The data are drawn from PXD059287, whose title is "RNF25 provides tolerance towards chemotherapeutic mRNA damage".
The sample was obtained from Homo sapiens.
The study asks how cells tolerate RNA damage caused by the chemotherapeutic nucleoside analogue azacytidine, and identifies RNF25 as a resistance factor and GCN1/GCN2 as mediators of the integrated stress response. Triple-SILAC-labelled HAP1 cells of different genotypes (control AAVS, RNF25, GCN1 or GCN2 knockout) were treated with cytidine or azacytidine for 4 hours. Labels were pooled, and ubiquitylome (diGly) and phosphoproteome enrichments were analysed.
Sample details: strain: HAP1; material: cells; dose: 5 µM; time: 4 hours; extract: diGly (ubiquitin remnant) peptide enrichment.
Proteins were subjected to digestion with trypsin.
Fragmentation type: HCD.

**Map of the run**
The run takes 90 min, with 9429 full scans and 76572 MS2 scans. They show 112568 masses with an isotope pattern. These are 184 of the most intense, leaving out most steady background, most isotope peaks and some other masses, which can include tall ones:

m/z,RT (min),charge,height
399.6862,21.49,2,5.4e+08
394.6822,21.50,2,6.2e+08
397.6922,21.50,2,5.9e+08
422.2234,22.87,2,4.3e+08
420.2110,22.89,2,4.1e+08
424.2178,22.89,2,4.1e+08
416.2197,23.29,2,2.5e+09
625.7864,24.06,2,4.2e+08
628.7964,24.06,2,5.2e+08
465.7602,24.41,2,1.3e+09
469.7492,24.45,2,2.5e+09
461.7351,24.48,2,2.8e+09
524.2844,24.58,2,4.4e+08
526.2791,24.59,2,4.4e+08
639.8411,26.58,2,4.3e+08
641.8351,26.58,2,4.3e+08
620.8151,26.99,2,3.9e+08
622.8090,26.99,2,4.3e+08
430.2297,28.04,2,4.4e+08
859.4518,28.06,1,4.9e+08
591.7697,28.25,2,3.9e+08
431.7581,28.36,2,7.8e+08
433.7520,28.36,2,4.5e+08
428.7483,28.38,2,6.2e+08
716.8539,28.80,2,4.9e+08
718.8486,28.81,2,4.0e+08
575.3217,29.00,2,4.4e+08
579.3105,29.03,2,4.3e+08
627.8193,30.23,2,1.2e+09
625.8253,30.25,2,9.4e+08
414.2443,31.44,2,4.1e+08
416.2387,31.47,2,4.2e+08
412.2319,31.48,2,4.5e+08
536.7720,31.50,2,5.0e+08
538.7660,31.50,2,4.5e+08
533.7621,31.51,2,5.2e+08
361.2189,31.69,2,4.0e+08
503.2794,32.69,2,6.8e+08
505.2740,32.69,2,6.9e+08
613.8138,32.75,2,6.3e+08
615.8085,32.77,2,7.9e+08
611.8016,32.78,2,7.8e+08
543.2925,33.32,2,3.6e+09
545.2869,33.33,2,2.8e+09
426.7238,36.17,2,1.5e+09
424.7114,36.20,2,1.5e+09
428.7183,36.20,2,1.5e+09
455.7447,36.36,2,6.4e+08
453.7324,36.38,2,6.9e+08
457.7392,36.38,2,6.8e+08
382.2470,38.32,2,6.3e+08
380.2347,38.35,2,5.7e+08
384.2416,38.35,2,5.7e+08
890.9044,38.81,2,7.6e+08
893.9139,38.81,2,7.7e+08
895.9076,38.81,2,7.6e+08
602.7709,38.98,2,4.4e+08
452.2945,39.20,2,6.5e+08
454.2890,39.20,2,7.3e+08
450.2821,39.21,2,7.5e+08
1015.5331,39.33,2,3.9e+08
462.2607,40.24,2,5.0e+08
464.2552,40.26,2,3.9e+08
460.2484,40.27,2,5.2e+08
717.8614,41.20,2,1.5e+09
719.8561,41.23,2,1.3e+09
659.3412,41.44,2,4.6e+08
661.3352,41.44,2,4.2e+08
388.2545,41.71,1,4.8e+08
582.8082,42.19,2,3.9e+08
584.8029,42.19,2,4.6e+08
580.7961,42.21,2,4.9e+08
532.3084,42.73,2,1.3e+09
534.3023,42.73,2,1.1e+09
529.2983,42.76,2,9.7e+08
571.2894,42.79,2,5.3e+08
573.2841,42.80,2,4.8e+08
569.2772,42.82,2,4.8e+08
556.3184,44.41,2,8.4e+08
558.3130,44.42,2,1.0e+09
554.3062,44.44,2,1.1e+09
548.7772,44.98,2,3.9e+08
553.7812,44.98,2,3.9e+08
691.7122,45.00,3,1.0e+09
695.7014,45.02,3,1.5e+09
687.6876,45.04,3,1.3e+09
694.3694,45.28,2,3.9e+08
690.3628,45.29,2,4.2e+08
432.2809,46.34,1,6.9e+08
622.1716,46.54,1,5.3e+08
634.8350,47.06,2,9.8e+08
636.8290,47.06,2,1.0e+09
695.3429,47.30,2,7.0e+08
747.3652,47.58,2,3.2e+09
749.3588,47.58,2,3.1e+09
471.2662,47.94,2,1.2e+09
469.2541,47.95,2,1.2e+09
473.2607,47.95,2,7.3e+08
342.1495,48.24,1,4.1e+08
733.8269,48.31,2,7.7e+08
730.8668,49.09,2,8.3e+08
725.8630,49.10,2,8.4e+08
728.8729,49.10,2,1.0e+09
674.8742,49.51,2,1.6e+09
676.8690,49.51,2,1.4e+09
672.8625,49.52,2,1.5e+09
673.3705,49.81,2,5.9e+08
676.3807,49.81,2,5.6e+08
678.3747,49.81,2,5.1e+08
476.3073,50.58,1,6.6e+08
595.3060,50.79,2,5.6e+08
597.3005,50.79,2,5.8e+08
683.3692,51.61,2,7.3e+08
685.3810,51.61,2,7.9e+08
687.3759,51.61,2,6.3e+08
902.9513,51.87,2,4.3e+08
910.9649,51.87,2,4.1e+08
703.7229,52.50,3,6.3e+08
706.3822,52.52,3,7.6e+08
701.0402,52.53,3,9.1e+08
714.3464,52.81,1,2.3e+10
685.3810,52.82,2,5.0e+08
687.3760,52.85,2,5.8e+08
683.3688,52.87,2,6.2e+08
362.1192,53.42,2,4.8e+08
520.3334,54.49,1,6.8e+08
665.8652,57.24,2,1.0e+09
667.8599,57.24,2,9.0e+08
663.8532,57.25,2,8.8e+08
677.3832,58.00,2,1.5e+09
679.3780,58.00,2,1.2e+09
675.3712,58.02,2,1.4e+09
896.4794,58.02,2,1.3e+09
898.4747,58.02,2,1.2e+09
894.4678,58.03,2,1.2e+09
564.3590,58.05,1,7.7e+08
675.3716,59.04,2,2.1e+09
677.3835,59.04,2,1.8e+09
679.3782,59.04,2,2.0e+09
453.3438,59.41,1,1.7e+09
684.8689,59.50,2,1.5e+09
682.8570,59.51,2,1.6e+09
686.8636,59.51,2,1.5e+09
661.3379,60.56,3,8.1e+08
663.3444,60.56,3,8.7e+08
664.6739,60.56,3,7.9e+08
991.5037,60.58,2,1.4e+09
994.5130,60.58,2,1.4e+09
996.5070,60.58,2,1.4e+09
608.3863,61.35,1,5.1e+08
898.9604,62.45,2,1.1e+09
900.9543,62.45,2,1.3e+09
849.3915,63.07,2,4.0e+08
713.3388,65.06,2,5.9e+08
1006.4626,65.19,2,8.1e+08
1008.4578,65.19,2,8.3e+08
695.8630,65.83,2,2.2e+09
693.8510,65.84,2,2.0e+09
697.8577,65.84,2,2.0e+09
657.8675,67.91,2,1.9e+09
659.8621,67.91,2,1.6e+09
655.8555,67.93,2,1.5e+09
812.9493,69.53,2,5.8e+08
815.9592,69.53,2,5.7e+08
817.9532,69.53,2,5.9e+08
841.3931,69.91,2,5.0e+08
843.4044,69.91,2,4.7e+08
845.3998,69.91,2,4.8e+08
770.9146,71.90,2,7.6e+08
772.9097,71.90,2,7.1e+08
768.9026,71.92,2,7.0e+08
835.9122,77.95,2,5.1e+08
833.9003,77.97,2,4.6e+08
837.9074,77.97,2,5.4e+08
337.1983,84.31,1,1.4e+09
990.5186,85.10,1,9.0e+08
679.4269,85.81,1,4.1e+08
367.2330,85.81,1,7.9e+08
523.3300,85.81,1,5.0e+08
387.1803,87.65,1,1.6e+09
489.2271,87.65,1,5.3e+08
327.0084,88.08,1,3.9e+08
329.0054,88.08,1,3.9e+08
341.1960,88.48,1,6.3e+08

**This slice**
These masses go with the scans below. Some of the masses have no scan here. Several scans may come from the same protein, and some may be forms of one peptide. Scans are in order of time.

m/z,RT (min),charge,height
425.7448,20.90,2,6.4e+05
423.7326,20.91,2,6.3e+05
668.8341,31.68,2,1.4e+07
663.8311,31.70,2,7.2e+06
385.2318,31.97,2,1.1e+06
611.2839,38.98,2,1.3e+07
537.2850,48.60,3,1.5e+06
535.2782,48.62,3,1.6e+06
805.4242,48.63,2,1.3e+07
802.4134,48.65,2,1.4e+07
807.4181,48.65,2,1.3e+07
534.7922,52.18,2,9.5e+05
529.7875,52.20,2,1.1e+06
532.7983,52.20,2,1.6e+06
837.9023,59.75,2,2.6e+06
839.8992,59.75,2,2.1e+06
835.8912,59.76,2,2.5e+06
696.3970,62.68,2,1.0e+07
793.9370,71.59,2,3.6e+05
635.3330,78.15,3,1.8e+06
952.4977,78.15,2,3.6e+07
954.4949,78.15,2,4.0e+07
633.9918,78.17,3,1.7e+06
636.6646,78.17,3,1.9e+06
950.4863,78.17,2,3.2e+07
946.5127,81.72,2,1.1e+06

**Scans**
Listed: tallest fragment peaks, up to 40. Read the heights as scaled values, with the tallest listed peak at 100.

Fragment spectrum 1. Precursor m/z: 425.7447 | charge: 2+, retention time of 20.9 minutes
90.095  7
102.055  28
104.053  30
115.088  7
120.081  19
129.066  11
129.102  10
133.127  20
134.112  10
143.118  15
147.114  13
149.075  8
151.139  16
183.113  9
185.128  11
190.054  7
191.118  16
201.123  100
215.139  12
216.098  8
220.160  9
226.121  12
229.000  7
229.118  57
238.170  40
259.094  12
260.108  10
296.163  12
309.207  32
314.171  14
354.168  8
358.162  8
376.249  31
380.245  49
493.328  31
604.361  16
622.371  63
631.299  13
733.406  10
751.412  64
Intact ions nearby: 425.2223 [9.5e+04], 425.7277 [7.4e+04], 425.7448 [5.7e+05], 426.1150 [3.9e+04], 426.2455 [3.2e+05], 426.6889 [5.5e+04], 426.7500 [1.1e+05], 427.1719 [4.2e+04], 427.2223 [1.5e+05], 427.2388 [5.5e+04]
Explained peaks: 151.139 [y1 +K[Label:2H(4)]], 238.170 [y2 +S], 309.207 [y3 +A], 380.245 [y4 +A], 493.328 [y5 +I], 622.371 [y6 +E], 751.412 [y7 +E], 229.118 [b2 +VE], 358.162 [b3 +E], 133.127 [y1-H2O], 134.112 [y1-NH3], 220.160 [y2-H2O], 604.361 [y6-H2O], 733.406 [y7-H2O], 201.123 [a2], 185.128 [int. IA], 259.094 [int. EE], 296.163 [int. EIA-H2O], 314.171 [int. EIA], 102.055 [imm(E)]
Putative peptide: VEEIAASK[Label:2H(4)]
ID confidence: confident, 99%
Alternative assignments: -
From: Large ribosomal subunit protein eL20 (RPL18A, Q02543)

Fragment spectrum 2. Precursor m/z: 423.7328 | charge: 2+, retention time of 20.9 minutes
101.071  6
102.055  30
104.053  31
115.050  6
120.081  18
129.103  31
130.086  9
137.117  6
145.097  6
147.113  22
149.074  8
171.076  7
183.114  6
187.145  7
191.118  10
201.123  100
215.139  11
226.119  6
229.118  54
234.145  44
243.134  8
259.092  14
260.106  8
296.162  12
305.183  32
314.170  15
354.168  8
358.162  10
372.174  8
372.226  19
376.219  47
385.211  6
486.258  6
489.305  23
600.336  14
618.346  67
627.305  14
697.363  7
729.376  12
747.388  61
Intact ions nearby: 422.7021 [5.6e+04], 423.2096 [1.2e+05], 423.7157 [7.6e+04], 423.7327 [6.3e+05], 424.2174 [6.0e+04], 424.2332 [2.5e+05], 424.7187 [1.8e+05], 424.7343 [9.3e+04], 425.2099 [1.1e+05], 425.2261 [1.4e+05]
Compared with scan 1, the neutral mass is about 4.02 Da lighter. The peaks in common include that scan's b2 and b3. Moved by the same mass: scan 1's y1 to 147.113, y2 to 234.145, y3 to 305.183, y4 to 376.219, y5 to 489.305.
Explained peaks: 147.113 [y1 +K], 234.145 [y2 +S], 305.183 [y3 +A], 376.219 [y4 +A], 489.305 [y5 +I], 618.346 [y6 +E], 747.388 [y7 +E], 229.118 [b2 +VE], 358.162 [b3 +E], 129.103 [y1-H2O], 130.086 [y1-NH3], 600.336 [y6-H2O], 729.376 [y7-H2O], 201.123 [a2], 215.139 [int. EI-CO], 243.134 [int. EI], 259.092 [int. EE], 296.162 [int. EIA-H2O], 314.170 [int. EIA], 354.168 [int. EEI-H2O], 372.174 [int. EEI], 385.211 [int. EIAA], 102.055 [imm(E)]
Putative peptide: VEEIAASK
ID confidence: confident, 99%
Alternative assignments: -
From: Large ribosomal subunit protein eL20 (RPL18A, Q02543)

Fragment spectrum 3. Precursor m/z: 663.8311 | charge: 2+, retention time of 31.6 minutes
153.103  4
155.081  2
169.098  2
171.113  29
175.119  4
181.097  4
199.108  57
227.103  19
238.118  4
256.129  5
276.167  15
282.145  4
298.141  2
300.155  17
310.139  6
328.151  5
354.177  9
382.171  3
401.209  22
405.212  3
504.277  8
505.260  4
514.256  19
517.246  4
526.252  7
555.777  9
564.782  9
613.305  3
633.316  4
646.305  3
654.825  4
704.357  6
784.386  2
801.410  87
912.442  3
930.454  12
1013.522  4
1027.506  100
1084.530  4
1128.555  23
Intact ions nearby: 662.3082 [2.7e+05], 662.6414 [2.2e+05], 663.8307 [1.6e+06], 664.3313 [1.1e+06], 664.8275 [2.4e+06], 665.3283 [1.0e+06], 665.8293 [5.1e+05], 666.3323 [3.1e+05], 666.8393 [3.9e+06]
Explained peaks: 175.119 [y1 +R], 276.167 [y2 +T], 405.212 [y3 +E], 504.277 [y4 +V], 633.316 [y5 +E], 704.357 [y6 +A], 801.410 [y7 +P], 401.209 [y7++], 930.454 [y8 +E], 1027.506 [y9 +P], 514.256 [y9++], 1128.555 [y10 +T], 564.782 [y10++], 613.305 [y11++ +P], 199.108 [b2 +TP], 300.155 [b3 +T], 526.252 [b5 +PE], 784.386 [y7-NH3], 912.442 [y8-H2O], 555.777 [y10-H2O++], 181.097 [b2-H2O], 282.145 [b3-H2O], 171.113 [a2], 654.825 [precursor-H2O++], 169.098 [int. PA], 227.103 [int. PE], 298.141 [int. EPA], 310.139 [int. TPE-H2O], 328.151 [int. TPE]
Putative peptide: TPTPEPAEVETR
ID confidence: confident, 99%
Alternative assignments: -
From: Nuclear receptor-binding protein (NRBP1, Q9UHY1)

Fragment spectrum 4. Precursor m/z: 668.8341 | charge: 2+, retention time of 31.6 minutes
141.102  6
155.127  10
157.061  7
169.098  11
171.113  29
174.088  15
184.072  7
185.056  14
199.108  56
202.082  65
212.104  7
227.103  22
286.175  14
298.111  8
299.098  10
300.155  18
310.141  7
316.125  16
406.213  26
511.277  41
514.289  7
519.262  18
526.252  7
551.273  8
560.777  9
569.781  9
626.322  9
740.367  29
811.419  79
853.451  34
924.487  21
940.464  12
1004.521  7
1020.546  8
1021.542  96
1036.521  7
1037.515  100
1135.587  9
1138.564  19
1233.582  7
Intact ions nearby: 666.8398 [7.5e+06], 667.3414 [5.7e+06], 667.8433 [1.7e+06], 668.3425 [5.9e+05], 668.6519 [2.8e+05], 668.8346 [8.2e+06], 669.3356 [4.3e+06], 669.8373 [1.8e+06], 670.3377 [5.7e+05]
Against scan 3, this peptide measures about 10.01 Da heavier. The peaks in common include that scan's b2, b3 and b5. Moved by the same mass, divided by the ion's charge: that scan's y2 to 286.175, y4 to 514.289, y7 to 811.419, y7++ to 406.213, y8 to 940.464.
Explained peaks: 286.175 [y2 +TR[Label:13C(6)15N(4)]], 514.289 [y4 +VE], 811.419 [y7 +PAE], 406.213 [y7++], 940.464 [y8 +E], 1037.515 [y9 +P], 519.262 [y9++], 1138.564 [y10 +T], 569.781 [y10++], 199.108 [b2 +TP], 300.155 [b3 +T], 526.252 [b5 +PE], 560.777 [y10-H2O++], 171.113 [a2], 141.102 [int. PA-CO], 169.098 [int. PA], 227.103 [int. PE]
Putative peptide: TPTPEPAEVETR[Label:13C(6)15N(4)]
ID confidence: confident, 99%
Alternative assignments: -
From: Nuclear receptor-binding protein (NRBP1, Q9UHY1)

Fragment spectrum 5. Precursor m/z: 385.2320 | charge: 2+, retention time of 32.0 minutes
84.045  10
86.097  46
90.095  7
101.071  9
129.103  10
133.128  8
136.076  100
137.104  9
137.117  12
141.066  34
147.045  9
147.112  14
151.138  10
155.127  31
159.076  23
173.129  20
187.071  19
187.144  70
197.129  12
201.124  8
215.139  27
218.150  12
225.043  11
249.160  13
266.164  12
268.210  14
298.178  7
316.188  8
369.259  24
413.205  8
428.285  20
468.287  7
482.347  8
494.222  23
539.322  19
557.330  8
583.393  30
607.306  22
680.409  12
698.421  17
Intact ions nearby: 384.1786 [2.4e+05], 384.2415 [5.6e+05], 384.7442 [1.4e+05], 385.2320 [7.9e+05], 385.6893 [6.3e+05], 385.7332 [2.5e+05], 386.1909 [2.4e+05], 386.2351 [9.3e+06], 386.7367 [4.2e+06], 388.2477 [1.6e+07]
Explained peaks: 155.127 [y1 +K[Label:13C(6)15N(2)]], 268.210 [y2 +L], 369.259 [y3 +T], 482.347 [y4 +L], 583.393 [y5 +T], 698.421 [y6 +D], 187.071 [b2 +AD], 137.117 [y1-H2O], 680.409 [y6-H2O], 159.076 [a2], 298.178 [int. TLT-H2O], 316.188 [int. TLT], 86.097 [imm(L/I)]
Putative peptide: ADTLTLK[Label:13C(6)15N(2)]
ID confidence: confident, 99%
Alternative assignments: -
From: Septin-2 (SEPTIN2, Q15019)

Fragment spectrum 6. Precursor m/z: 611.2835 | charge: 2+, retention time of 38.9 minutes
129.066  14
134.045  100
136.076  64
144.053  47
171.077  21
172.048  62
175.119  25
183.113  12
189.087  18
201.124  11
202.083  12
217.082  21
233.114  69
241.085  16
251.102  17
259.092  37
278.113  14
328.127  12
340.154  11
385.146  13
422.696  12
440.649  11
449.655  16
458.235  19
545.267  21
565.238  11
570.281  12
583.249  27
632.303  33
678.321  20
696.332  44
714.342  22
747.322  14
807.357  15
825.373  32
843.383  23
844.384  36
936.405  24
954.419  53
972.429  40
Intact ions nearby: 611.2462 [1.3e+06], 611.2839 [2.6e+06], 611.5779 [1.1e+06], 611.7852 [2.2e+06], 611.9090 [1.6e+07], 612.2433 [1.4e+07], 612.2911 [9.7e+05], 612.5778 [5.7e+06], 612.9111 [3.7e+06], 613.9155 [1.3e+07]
Explained peaks: nothing assigned
Putative peptide: none found

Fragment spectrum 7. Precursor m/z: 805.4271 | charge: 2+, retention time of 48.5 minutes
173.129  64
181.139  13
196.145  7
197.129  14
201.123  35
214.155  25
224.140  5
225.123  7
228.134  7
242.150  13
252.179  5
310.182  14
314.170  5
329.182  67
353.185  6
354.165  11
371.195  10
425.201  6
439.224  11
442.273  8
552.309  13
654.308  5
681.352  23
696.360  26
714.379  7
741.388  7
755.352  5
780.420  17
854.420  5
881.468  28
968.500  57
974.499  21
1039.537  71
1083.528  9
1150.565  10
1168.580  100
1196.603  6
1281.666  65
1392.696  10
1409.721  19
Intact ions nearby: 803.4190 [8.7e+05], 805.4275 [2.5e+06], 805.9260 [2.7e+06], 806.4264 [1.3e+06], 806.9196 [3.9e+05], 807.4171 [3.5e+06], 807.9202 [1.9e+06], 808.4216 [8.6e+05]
Explained peaks: 181.139 [y1 +R[Label:13C(6)]], 310.182 [y2 +E], 439.224 [y3 +E], 552.309 [y4 +I], 681.352 [y5 +E], 780.420 [y6 +V], 881.468 [y7 +T], 968.500 [y8 +S], 1039.537 [y9 +A], 1168.580 [y10 +E], 1281.666 [y11 +I], 1409.721 [y12 +Q], 201.123 [b2 +TV], 329.182 [b3 +Q], 1150.565 [y10-H2O], 1392.696 [y12-NH3], 696.360 [y12-H2O++], 173.129 [a2], 214.155 [int. QI-CO], 228.134 [int. VQ], 242.150 [int. QI], 314.170 [int. IEA], 353.185 [int. QIE-H2O], 371.195 [int. QIE]
Putative peptide: TVQIEASTVEIEER[Label:13C(6)]
ID confidence: confident, 99%
Alternative assignments: -
From: Septin-2 (SEPTIN2, Q15019)

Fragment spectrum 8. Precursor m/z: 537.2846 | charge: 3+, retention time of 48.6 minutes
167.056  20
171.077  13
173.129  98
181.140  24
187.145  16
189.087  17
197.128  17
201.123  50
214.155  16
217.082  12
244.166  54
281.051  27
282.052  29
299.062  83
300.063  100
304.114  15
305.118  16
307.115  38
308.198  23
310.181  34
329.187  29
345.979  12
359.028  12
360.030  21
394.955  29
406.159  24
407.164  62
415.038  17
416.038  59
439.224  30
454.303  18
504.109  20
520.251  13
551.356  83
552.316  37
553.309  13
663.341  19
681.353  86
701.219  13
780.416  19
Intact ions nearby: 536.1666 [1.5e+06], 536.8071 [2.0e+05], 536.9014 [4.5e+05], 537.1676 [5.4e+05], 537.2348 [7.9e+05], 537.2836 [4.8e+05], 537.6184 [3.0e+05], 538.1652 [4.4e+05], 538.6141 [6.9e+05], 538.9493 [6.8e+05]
The same neutral mass as scan 7, at another charge and at about the same time. The peaks in common include scan 7's b2, b3, y1, y2, y3, y4, y5 and y6.
Explained peaks: 181.140 [y1 +R[Label:13C(6)]], 310.181 [y2 +E], 439.224 [y3 +E], 552.316 [y4 +I], 681.353 [y5 +E], 780.416 [y6 +V], 201.123 [b2 +TV], 329.187 [b3 +Q], 663.341 [y5-H2O], 553.309 [b5-H2O], 173.129 [a2]
Putative peptide: TVQIEASTVEIEER[Label:13C(6)]
ID confidence: confident, 99%
Alternative assignments: -
From: Septin-2 (SEPTIN2, Q15019)

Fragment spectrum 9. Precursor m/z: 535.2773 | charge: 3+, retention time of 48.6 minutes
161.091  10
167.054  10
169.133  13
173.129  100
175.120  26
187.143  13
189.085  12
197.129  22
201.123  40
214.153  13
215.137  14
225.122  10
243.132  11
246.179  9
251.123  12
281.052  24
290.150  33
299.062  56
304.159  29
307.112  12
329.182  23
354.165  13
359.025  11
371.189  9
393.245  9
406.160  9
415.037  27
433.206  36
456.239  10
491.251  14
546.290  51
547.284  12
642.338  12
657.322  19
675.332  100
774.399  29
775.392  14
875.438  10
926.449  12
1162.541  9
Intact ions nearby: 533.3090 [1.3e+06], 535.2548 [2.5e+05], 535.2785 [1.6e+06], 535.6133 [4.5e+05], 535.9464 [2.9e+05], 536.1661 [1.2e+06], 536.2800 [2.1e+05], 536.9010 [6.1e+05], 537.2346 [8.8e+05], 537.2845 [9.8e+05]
Relative to scan 8, the neutral mass is about 6.02 Da lighter. The peaks in common include scan 8's b2 and b3. Shifted by that mass: scan 8's y1 to 175.120, y2 to 304.159, y3 to 433.206, y4 to 546.290, y5 to 675.332.
Explained peaks: 175.120 [y1 +R], 304.159 [y2 +E], 433.206 [y3 +E], 546.290 [y4 +I], 675.332 [y5 +E], 774.399 [y6 +V], 875.438 [y7 +T], 1162.541 [y10 +EAS], 201.123 [b2 +TV], 329.182 [b3 +Q], 642.338 [b6 +IEA], 657.322 [y5-H2O], 173.129 [a2], 161.091 [int. ST-CO], 189.085 [int. ST], 215.137 [int. IE-CO], 225.122 [int. IE-H2O], 243.132 [int. IE]
Putative peptide: TVQIEASTVEIEER
ID confidence: confident, 99%
Alternative assignments: -
From: Septin-2 (SEPTIN2, Q15019)

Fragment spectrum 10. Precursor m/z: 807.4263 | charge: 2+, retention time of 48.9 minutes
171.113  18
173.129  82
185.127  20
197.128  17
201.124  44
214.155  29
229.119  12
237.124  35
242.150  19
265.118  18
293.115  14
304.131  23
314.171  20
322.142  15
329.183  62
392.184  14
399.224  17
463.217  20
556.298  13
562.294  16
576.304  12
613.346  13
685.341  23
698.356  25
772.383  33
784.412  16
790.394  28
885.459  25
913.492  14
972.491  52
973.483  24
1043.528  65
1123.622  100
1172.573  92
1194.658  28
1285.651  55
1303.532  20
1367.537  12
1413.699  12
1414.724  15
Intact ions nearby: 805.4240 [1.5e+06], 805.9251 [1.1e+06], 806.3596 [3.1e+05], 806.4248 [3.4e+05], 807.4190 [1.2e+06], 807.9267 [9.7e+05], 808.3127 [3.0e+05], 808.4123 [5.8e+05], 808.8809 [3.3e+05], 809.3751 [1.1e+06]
Relative to scan 9, this peptide measures about 10.03 Da heavier. Shared peaks include that scan's b2 and b3. Shifted by that mass: that scan's y6 to 784.412, y7 to 885.459, y10 to 1172.573.
Explained peaks: 185.127 [y1 +R[Label:13C(6)15N(4)]], 314.171 [y2 +E], 556.298 [y4 +IE], 685.341 [y5 +E], 784.412 [y6 +V], 885.459 [y7 +T], 972.491 [y8 +S], 1043.528 [y9 +A], 1172.573 [y10 +E], 1285.651 [y11 +I], 1413.699 [y12 +Q], 201.124 [b2 +TV], 329.183 [b3 +Q], 698.356 [y12-H2O++], 173.129 [a2], 214.155 [int. QI-CO], 229.119 [int. VE], 242.150 [int. QI]
Putative peptide: TVQIEASTVEIEER[Label:13C(6)15N(4)]
ID confidence: fairly confident, 90%
Alternative assignments: -
From: Septin-2 (SEPTIN2, Q15019)

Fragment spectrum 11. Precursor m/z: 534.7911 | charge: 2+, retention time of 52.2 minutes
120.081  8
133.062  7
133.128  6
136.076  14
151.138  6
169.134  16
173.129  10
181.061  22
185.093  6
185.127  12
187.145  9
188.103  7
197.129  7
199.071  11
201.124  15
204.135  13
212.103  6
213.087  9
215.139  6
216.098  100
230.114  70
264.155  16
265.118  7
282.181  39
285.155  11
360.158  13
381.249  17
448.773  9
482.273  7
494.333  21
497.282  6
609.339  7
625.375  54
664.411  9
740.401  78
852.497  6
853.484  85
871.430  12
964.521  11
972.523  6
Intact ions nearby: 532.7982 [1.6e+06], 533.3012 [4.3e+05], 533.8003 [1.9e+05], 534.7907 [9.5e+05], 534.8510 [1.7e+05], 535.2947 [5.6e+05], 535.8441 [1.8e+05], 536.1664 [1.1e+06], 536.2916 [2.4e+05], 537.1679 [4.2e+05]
Explained peaks: 185.127 [y1 +R[Label:13C(6)15N(4)]], 282.181 [y2 +P], 381.249 [y3 +V], 494.333 [y4 +L], 625.375 [y5 +M], 740.401 [y6 +D], 853.484 [y7 +I], 216.098 [b2 +SQ], 964.521 [y8-NH3], 482.273 [y8-H2O++], 199.071 [b2-NH3], 188.103 [a2], 169.134 [int. VP-CO], 197.129 [int. VP], 360.158 [int. IDM]
Putative peptide: SQIDMLVPR[Label:13C(6)15N(4)]
ID confidence: confident, 99%
Alternative assignments: -
From: Mitofusin-2 (MFN2, O95140)

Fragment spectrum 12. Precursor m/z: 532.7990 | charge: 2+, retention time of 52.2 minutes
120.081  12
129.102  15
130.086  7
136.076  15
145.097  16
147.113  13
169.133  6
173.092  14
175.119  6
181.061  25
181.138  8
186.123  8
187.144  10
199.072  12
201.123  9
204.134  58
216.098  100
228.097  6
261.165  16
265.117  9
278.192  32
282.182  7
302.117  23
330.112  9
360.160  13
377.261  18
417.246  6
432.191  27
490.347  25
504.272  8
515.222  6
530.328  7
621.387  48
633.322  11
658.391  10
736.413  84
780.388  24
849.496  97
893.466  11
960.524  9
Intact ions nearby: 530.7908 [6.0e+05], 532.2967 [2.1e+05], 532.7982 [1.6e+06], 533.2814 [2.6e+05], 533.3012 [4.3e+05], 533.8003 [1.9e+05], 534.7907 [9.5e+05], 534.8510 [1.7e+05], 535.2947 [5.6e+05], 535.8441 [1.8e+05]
Compared with scan 11, the neutral mass is about 3.98 Da lighter. Shared peaks include that scan's b2. Moved by the same mass: scan 11's y1 to 181.138, y2 to 278.192, y3 to 377.261, y4 to 490.347, y5 to 621.387.
Explained peaks: 181.138 [y1 +R[Label:13C(6)]], 278.192 [y2 +P], 377.261 [y3 +V], 490.347 [y4 +L], 621.387 [y5 +M], 736.413 [y6 +D], 849.496 [y7 +I], 216.098 [b2 +SQ], 261.165 [y2-NH3], 960.524 [y8-NH3], 199.072 [b2-NH3], 360.160 [int. IDM]
Putative peptide: SQIDMLVPR[Label:13C(6)]
ID confidence: confident, 99%
Alternative assignments: -
From: Mitofusin-2 (MFN2, O95140)

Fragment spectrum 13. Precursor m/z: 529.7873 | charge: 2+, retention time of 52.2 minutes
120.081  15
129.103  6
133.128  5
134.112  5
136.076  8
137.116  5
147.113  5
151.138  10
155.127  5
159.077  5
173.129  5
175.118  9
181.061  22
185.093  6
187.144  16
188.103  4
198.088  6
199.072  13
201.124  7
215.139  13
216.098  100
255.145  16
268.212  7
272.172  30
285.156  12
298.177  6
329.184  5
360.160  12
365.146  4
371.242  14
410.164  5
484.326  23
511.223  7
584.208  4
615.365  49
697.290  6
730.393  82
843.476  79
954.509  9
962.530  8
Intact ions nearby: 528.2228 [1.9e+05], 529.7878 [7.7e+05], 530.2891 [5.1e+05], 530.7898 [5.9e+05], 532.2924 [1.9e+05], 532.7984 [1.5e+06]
Against scan 12, this peptide measures about 6.02 Da lighter. The peaks in common include that scan's b2. Shifted by that mass: that scan's y1 to 175.118, y2 to 272.172, y3 to 371.242, y4 to 484.326, y5 to 615.365.
Explained peaks: 175.118 [y1 +R], 272.172 [y2 +P], 371.242 [y3 +V], 484.326 [y4 +L], 615.365 [y5 +M], 730.393 [y6 +D], 843.476 [y7 +I], 216.098 [b2 +SQ], 329.184 [b3 +I], 255.145 [y2-NH3], 954.509 [y8-NH3], 198.088 [b2-H2O], 199.072 [b2-NH3], 188.103 [a2], 360.160 [int. IDM]
Putative peptide: SQIDMLVPR
ID confidence: confident, 99%
Alternative assignments: -
From: Mitofusin-2 (MFN2, O95140)

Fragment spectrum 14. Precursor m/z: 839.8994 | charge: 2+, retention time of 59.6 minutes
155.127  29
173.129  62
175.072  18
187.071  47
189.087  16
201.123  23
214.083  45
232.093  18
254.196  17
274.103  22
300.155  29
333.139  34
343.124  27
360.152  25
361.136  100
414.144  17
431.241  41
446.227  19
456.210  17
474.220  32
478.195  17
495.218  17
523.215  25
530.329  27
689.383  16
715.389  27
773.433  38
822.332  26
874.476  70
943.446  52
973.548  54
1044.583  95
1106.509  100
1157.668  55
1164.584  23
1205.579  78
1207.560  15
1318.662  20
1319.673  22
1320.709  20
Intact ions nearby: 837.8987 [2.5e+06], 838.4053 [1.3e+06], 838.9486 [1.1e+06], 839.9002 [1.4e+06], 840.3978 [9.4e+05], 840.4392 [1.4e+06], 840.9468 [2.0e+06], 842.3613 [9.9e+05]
Explained peaks: 155.127 [y1 +K[+8.0142]], 431.241 [y3 +FE], 715.389 [y6 +GQV], 943.446 [y7 +C[+125.0477]], 1106.509 [y8 +Y], 1205.579 [y9 +V], 1318.662 [y10 +I], 175.072 [b2 +SS], 232.093 [b3 +G], 361.136 [b4 +E], 474.220 [b5 +I], 214.083 [b3-H2O], 343.124 [b4-H2O], 456.210 [b5-H2O], 333.139 [a4], 446.227 [a5], 187.071 [int. GE], 274.103 [int. SGE], 300.155 [int. GEI], 414.144 [int. C[+125.0477]GQ], 1319.673 [y10 iso1]
Putative peptide: SSGEIVYC[+125.0477]GQVFEK[+8.0142]
ID confidence: fairly confident, 90%
Alternative assignments: -
From: Large ribosomal subunit protein eL20 (RPL18A, Q02543)

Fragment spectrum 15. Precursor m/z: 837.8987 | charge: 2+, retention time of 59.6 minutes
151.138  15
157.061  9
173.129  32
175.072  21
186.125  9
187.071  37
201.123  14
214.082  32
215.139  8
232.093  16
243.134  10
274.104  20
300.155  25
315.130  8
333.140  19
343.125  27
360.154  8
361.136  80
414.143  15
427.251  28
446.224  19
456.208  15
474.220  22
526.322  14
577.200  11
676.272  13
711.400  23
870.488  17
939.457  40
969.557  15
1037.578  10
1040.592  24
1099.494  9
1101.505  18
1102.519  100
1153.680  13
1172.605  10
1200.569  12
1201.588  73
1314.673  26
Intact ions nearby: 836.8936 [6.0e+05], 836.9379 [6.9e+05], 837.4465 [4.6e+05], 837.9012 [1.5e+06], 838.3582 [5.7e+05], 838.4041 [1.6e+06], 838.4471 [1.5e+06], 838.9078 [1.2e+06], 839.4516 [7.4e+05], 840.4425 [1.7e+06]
Compared with scan 14, this peptide measures about 4.00 Da lighter. The peaks in common include scan 14's b2, b3, b4 and b5. Shifted by that mass: scan 14's y3 to 427.251, y6 to 711.400, y7 to 939.457, y8 to 1102.519, y9 to 1201.588.
Explained peaks: 151.138 [y1 +K[+4.0251]], 427.251 [y3 +FE], 526.322 [y4 +V], 711.400 [y6 +GQ], 939.457 [y7 +C[+125.0477]], 1102.519 [y8 +Y], 1201.588 [y9 +V], 1314.673 [y10 +I], 175.072 [b2 +SS], 232.093 [b3 +G], 361.136 [b4 +E], 474.220 [b5 +I], 157.061 [b2-H2O], 214.082 [b3-H2O], 343.125 [b4-H2O], 456.208 [b5-H2O], 333.140 [a4], 446.224 [a5], 187.071 [int. GE], 215.139 [int. EI-CO], 243.134 [int. EI], 274.104 [int. SGE], 300.155 [int. GEI], 414.143 [int. C[+125.0477]GQ]
Putative peptide: SSGEIVYC[+125.0477]GQVFEK[+4.0251]
ID confidence: fairly confident, 90%
Alternative assignments: -
From: Large ribosomal subunit protein eL20 (RPL18A, Q02543)

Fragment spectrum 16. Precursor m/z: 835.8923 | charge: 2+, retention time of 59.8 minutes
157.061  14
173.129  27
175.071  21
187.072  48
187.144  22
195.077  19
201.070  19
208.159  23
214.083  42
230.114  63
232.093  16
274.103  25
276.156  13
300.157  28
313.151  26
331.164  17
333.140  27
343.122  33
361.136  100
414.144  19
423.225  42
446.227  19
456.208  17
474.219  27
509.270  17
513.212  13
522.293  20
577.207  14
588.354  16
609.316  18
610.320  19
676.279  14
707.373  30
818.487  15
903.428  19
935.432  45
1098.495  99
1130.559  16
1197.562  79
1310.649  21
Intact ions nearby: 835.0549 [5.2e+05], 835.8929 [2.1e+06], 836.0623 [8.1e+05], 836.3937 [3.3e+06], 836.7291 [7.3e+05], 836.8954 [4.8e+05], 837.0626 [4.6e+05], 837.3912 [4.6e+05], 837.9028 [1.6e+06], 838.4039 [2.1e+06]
Against scan 15, this peptide measures about 4.01 Da lighter. The peaks in common include scan 15's b2, b3, b4 and b5. Shifted by that mass: that scan's y6 to 707.373, y7 to 935.432, y8 to 1098.495, y9 to 1197.562, y10 to 1310.649.
Explained peaks: 276.156 [y2 +EK], 423.225 [y3 +F], 522.293 [y4 +V], 707.373 [y6 +GQ], 935.432 [y7 +C[+125.0477]], 1098.495 [y8 +Y], 1197.562 [y9 +V], 1310.649 [y10 +I], 175.071 [b2 +SS], 232.093 [b3 +G], 361.136 [b4 +E], 474.219 [b5 +I], 157.061 [b2-H2O], 214.083 [b3-H2O], 343.122 [b4-H2O], 456.208 [b5-H2O], 333.140 [a4], 446.227 [a5], 187.072 [int. GE], 274.103 [int. SGE], 300.157 [int. GEI], 414.144 [int. C[+125.0477]GQ], 513.212 [int. C[+125.0477]GQV], 577.207 [int. YC[+125.0477]GQ]
Putative peptide: SSGEIVYC[+125.0477]GQVFEK
ID confidence: fairly confident, 90%
Alternative assignments: -
From: Large ribosomal subunit protein eL20 (RPL18A, Q02543)

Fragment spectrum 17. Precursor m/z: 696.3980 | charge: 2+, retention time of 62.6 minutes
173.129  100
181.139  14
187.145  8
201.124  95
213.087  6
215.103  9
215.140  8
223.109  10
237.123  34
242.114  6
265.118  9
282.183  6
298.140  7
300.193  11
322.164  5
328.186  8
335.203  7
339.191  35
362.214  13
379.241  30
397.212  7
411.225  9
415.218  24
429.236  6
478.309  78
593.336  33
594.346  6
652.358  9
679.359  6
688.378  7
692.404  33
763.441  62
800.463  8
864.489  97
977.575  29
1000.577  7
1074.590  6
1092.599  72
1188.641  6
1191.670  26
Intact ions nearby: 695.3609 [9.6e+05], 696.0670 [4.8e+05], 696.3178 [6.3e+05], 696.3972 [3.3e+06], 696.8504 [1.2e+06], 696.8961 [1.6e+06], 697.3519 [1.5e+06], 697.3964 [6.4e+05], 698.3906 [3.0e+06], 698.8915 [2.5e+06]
Explained peaks: 181.139 [y1 +R[Label:13C(6)]], 379.241 [y3 +PT], 478.309 [y4 +V], 593.336 [y5 +D], 692.404 [y6 +V], 763.441 [y7 +A], 864.489 [y8 +T], 977.575 [y9 +L], 1092.599 [y10 +D], 1191.670 [y11 +V], 201.124 [b2 +SL], 300.193 [b3 +V], 415.218 [b4 +D], 362.214 [y3-NH3], 1074.590 [y10-H2O], 397.212 [b4-H2O], 173.129 [a2], 187.145 [int. LT-CO], 215.103 [int. VD], 215.140 [int. LT], 328.186 [int. LVD], 411.225 [int. VDVP], 429.236 [int. VDLT]
Putative peptide: SLVDLTAVDVPTR[Label:13C(6)]
ID confidence: confident, 99%
Alternative assignments: -
From: NADH dehydrogenase [ubiquinone] iron-sulfur protein 3, mitochondrial (NDUFS3, O75489)

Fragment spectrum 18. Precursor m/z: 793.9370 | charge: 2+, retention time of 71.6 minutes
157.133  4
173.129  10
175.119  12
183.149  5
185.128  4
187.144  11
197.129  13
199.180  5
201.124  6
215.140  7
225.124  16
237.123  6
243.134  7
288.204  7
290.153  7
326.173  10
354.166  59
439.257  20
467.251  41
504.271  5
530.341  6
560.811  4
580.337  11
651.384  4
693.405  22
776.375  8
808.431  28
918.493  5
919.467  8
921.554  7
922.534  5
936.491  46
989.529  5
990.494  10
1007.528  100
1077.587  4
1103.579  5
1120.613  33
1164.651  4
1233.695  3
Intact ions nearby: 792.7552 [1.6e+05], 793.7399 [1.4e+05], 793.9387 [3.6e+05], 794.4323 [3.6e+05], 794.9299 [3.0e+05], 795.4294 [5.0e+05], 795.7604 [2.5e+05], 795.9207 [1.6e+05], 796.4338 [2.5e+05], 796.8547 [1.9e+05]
Explained peaks: 175.119 [y1 +R], 288.204 [y2 +L], 530.341 [y3 +K[GG]], 693.405 [y4 +Y], 808.431 [y5 +D], 936.491 [y6 +Q], 1007.528 [y7 +A], 504.271 [y7++], 1120.613 [y8 +L], 560.811 [y8++], 1233.695 [y9 +L], 225.124 [b2 +[Gln->pyro-Glu]-QL], 354.166 [b3 +E], 467.251 [b4 +L], 580.337 [b5 +L], 919.467 [y6-NH3], 990.494 [y7-NH3], 1103.579 [y8-NH3], 197.129 [a2], 326.173 [a3], 439.257 [a4], 157.133 [int. LA-CO], 185.128 [int. LA], 215.140 [int. LE-CO], 243.134 [int. LE]
Putative peptide: [Gln->pyro-Glu]-QLELLAQDYK[GG]LR
ID confidence: fairly confident, 90%
Alternative assignments: -
From: Mitofusin-2 (MFN2, O95140)

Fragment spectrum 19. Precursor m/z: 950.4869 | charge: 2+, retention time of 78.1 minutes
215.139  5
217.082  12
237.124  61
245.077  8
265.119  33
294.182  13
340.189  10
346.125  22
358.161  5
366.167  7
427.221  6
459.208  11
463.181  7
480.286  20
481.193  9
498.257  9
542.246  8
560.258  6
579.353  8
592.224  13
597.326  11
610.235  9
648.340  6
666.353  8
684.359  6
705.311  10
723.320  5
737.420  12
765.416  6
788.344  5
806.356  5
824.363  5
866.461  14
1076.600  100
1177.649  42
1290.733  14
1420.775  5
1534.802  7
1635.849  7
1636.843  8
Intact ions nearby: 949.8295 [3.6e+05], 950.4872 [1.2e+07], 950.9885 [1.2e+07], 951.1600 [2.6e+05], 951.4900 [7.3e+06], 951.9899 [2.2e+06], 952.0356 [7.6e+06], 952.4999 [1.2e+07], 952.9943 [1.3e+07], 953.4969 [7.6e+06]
Explained peaks: 294.182 [y2 +FK], 480.286 [y4 +SV], 579.353 [y5 +V], 737.420 [y7 +SA], 866.461 [y8 +E], 1076.600 [y10 +PI], 1177.649 [y11 +T], 1290.733 [y12 +L], 1534.802 [y14 +DE], 1635.849 [y15 +T], 265.119 [b2 +TY], 366.167 [b3 +T], 481.193 [b4 +D], 610.235 [b5 +E], 723.320 [b6 +L], 824.363 [b7 +T], 463.181 [b4-H2O], 592.224 [b5-H2O], 705.311 [b6-H2O], 806.356 [b7-H2O], 237.124 [a2], 215.139 [int. LT], 217.082 [int. TD], 245.077 [int. DE], 340.189 [int. PIE], 346.125 [int. TDE], 358.161 [int. DEL], 427.221 [int. PIES], 459.208 [int. TDEL], 498.257 [int. PIESA], 597.326 [int. PIESAV], 1636.843 [y15 iso1]
Putative peptide: TYTDELTPIESAVSVFK
ID confidence: confident, 99%
Alternative assignments: -
From: NADH dehydrogenase [ubiquinone] iron-sulfur protein 3, mitochondrial (NDUFS3, O75489)

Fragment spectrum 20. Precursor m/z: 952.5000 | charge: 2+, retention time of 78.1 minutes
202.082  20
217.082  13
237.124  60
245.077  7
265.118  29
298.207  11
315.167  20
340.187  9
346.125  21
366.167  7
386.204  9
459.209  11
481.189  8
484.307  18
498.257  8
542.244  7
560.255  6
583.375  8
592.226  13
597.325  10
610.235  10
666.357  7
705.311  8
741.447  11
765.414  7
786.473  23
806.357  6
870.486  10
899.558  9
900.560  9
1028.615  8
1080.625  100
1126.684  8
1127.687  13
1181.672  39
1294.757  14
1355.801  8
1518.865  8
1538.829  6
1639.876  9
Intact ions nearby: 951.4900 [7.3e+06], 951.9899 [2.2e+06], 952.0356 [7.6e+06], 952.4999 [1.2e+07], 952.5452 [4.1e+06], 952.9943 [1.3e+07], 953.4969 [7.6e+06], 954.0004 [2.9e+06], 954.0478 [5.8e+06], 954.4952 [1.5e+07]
Against scan 19, this peptide measures about 4.03 Da heavier. Shared peaks include scan 19's b2, b3, b4 and b5. Shifted by that mass: scan 19's y2 to 298.207, y4 to 484.307, y5 to 583.375, y7 to 741.447, y8 to 870.486.
Explained peaks: 298.207 [y2 +FK[Label:2H(4)]], 484.307 [y4 +SV], 583.375 [y5 +V], 741.447 [y7 +SA], 870.486 [y8 +E], 1080.625 [y10 +PI], 1181.672 [y11 +T], 1294.757 [y12 +L], 1538.829 [y14 +DE], 1639.876 [y15 +T], 265.118 [b2 +TY], 366.167 [b3 +T], 481.189 [b4 +D], 610.235 [b5 +E], 592.226 [b5-H2O], 705.311 [b6-H2O], 806.357 [b7-H2O], 237.124 [a2], 217.082 [int. TD], 245.077 [int. DE], 340.187 [int. PIE], 346.125 [int. TDE], 459.209 [int. TDEL], 498.257 [int. PIESA], 597.325 [int. PIESAV]
Putative peptide: TYTDELTPIESAVSVFK[Label:2H(4)]
ID confidence: confident, 99%
Alternative assignments: -
From: NADH dehydrogenase [ubiquinone] iron-sulfur protein 3, mitochondrial (NDUFS3, O75489)

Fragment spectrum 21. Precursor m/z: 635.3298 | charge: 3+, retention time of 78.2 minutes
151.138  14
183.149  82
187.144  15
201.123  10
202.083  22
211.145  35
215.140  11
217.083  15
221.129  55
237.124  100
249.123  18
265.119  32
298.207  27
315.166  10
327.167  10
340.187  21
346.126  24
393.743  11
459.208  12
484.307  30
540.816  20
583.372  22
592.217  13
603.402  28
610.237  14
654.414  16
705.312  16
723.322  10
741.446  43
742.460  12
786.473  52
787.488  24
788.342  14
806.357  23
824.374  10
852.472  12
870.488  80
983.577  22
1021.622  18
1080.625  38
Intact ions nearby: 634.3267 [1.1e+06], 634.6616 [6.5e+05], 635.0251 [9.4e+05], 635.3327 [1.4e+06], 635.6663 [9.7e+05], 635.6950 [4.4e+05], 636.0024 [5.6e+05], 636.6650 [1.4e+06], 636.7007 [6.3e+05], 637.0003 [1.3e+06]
The same neutral mass as scan 20, in a different charge state and at about the same time. Shared peaks include scan 20's b2, b5, y2, y4, y5, y7, y8 and y10.
Explained peaks: 151.138 [y1 +K[Label:2H(4)]], 298.207 [y2 +F], 484.307 [y4 +SV], 583.372 [y5 +V], 654.414 [y6 +A], 741.446 [y7 +S], 870.488 [y8 +E], 983.577 [y9 +I], 1080.625 [y10 +P], 540.816 [y10++], 265.119 [b2 +TY], 610.237 [b5 +TDE], 723.322 [b6 +L], 824.374 [b7 +T], 852.472 [y8-H2O], 705.312 [b6-H2O], 806.357 [b7-H2O], 237.124 [a2], 183.149 [int. PI-CO], 187.144 [int. LT-CO], 211.145 [int. PI], 215.140 [int. LT], 217.083 [int. TD], 340.187 [int. PIE], 346.126 [int. TDE], 459.208 [int. TDEL]
Putative peptide: TYTDELTPIESAVSVFK[Label:2H(4)]
ID confidence: confident, 99%
Alternative assignments: -
From: NADH dehydrogenase [ubiquinone] iron-sulfur protein 3, mitochondrial (NDUFS3, O75489)

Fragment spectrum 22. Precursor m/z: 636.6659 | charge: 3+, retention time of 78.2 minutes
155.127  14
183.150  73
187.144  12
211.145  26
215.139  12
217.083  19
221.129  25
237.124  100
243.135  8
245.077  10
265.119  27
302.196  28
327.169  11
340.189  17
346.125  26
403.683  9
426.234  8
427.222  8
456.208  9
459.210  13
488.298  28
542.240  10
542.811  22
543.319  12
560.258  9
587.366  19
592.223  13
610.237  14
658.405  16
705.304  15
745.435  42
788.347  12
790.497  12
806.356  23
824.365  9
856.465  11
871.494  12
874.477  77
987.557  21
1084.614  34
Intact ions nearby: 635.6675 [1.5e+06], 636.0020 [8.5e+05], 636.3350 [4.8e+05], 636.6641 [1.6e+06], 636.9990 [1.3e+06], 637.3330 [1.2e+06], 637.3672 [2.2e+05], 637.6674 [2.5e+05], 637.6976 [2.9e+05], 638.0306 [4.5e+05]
Compared with scan 19, this peptide measures about 8.02 Da heavier. Shared peaks include that scan's b2, b5 and b7. Moved by the same mass: that scan's y2 to 302.196, y4 to 488.298, y5 to 587.366, y7 to 745.435, y8 to 874.477.
Explained peaks: 155.127 [y1 +K[Label:13C(6)15N(2)]], 302.196 [y2 +F], 488.298 [y4 +SV], 587.366 [y5 +V], 658.405 [y6 +A], 745.435 [y7 +S], 874.477 [y8 +E], 987.557 [y9 +I], 1084.614 [y10 +P], 542.811 [y10++], 265.119 [b2 +TY], 610.237 [b5 +TDE], 824.365 [b7 +LT], 856.465 [y8-H2O], 592.223 [b5-H2O], 705.304 [b6-H2O], 806.356 [b7-H2O], 237.124 [a2], 183.150 [int. PI-CO], 187.144 [int. LT-CO], 211.145 [int. PI], 215.139 [int. LT], 217.083 [int. TD], 243.135 [int. EL], 245.077 [int. DE], 340.189 [int. PIE], 346.125 [int. TDE], 427.222 [int. PIES], 459.210 [int. TDEL]
Putative peptide: TYTDELTPIESAVSVFK[Label:13C(6)15N(2)]
ID confidence: confident, 99%
Alternative assignments: -
From: NADH dehydrogenase [ubiquinone] iron-sulfur protein 3, mitochondrial (NDUFS3, O75489)

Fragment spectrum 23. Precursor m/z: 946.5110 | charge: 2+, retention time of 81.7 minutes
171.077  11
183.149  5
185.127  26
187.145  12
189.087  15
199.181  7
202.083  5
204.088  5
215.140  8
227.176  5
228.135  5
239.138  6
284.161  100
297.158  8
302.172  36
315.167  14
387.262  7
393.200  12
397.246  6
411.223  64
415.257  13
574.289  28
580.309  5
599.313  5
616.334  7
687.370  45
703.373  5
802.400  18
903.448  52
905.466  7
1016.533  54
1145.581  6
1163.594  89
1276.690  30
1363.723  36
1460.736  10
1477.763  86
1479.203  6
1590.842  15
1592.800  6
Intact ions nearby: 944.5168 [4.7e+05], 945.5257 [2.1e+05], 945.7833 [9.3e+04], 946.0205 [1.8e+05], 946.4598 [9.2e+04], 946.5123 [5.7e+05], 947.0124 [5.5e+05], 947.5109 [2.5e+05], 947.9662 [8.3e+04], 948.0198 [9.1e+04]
Explained peaks: 185.127 [y1 +R[Label:13C(6)15N(4)]], 411.223 [y3 +PE], 574.289 [y4 +Y], 687.370 [y5 +L], 802.400 [y6 +D], 903.448 [y7 +T], 1016.533 [y8 +L], 1163.594 [y9 +F], 1276.690 [y10 +L], 1363.723 [y11 +S], 1477.763 [y12 +N], 1590.842 [y13 +I], 189.087 [b2 +ST], 302.172 [b3 +L], 415.257 [b4 +I], 616.334 [b6 +NS], 1145.581 [y9-H2O], 1460.736 [y12-NH3], 171.077 [b2-H2O], 284.161 [b3-H2O], 397.246 [b4-H2O], 599.313 [b6-NH3], 387.262 [a4], 187.145 [int. TL-CO], 199.181 [int. LI-CO], 202.083 [int. NS], 215.140 [int. TL], 227.176 [int. LI], 228.135 [int. IN], 297.158 [int. INS-H2O], 315.167 [int. INS]
Putative peptide: STLINSLFLTDLYPER[Label:13C(6)15N(4)]
ID confidence: confident, 99%
Alternative assignments: -
From: Septin-2 (SEPTIN2, Q15019)

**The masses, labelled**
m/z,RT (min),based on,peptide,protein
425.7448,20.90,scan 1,VEEIAASK[Label:2H(4)],RPL18A
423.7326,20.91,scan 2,VEEIAASK,RPL18A
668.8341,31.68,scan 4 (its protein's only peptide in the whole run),TPTPEPAEVETR[Label:13C(6)15N(4)],NRBP1 (rests on one peptide)
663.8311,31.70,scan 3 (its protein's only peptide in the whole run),TPTPEPAEVETR,NRBP1 (rests on one peptide)
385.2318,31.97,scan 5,ADTLTLK[Label:13C(6)15N(2)],SEPTIN2
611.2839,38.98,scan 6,unknown,-
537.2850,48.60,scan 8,TVQIEASTVEIEER[Label:13C(6)],SEPTIN2
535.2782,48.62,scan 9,TVQIEASTVEIEER,SEPTIN2
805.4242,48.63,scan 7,TVQIEASTVEIEER[Label:13C(6)],SEPTIN2
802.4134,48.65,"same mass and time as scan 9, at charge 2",TVQIEASTVEIEER,SEPTIN2
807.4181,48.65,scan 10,TVQIEASTVEIEER[Label:13C(6)15N(4)],SEPTIN2
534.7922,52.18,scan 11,SQIDMLVPR[Label:13C(6)15N(4)],MFN2
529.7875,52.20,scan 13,SQIDMLVPR,MFN2
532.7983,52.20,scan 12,SQIDMLVPR[Label:13C(6)],MFN2
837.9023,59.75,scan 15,SSGEIVYC[+125.0477]GQVFEK[+4.0251],RPL18A
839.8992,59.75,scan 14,SSGEIVYC[+125.0477]GQVFEK[+8.0142],RPL18A
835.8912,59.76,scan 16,SSGEIVYC[+125.0477]GQVFEK,RPL18A
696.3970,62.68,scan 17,SLVDLTAVDVPTR[Label:13C(6)],NDUFS3
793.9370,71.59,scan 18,[Gln->pyro-Glu]-QLELLAQDYK[GG]LR,MFN2
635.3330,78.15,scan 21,TYTDELTPIESAVSVFK[Label:2H(4)],NDUFS3
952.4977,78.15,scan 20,TYTDELTPIESAVSVFK[Label:2H(4)],NDUFS3
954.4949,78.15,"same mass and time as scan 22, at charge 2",TYTDELTPIESAVSVFK[Label:13C(6)15N(2)],NDUFS3
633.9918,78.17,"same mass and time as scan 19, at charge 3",TYTDELTPIESAVSVFK,NDUFS3
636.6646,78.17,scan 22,TYTDELTPIESAVSVFK[Label:13C(6)15N(2)],NDUFS3
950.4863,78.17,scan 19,TYTDELTPIESAVSVFK,NDUFS3
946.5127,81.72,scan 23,STLINSLFLTDLYPER[Label:13C(6)15N(4)],SEPTIN2

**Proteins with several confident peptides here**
- Scans 1, 2, 14, 15 and 16: 2 peptides of Large ribosomal subunit protein eL20 (RPL18A, Q02543). These scans cover residues 57-70 and 129-136 of its 176 residues.
- Scans 5, 7, 8, 9, 10 and 23: 3 peptides of Septin-2 (SEPTIN2, Q15019). These scans cover residues 51-66, 78-91 and 184-190 of its 361 residues.
- Scans 11, 12, 13 and 18: 2 peptides of Mitofusin-2 (MFN2, O95140). These scans cover residues 407-418 and 511-519 of its 757 residues.
- Scans 17, 19, 20, 21 and 22: 2 peptides of NADH dehydrogenase [ubiquinone] iron-sulfur protein 3, mitochondrial (NDUFS3, O75489). These scans cover residues 110-122 and 145-161 of its 264 residues.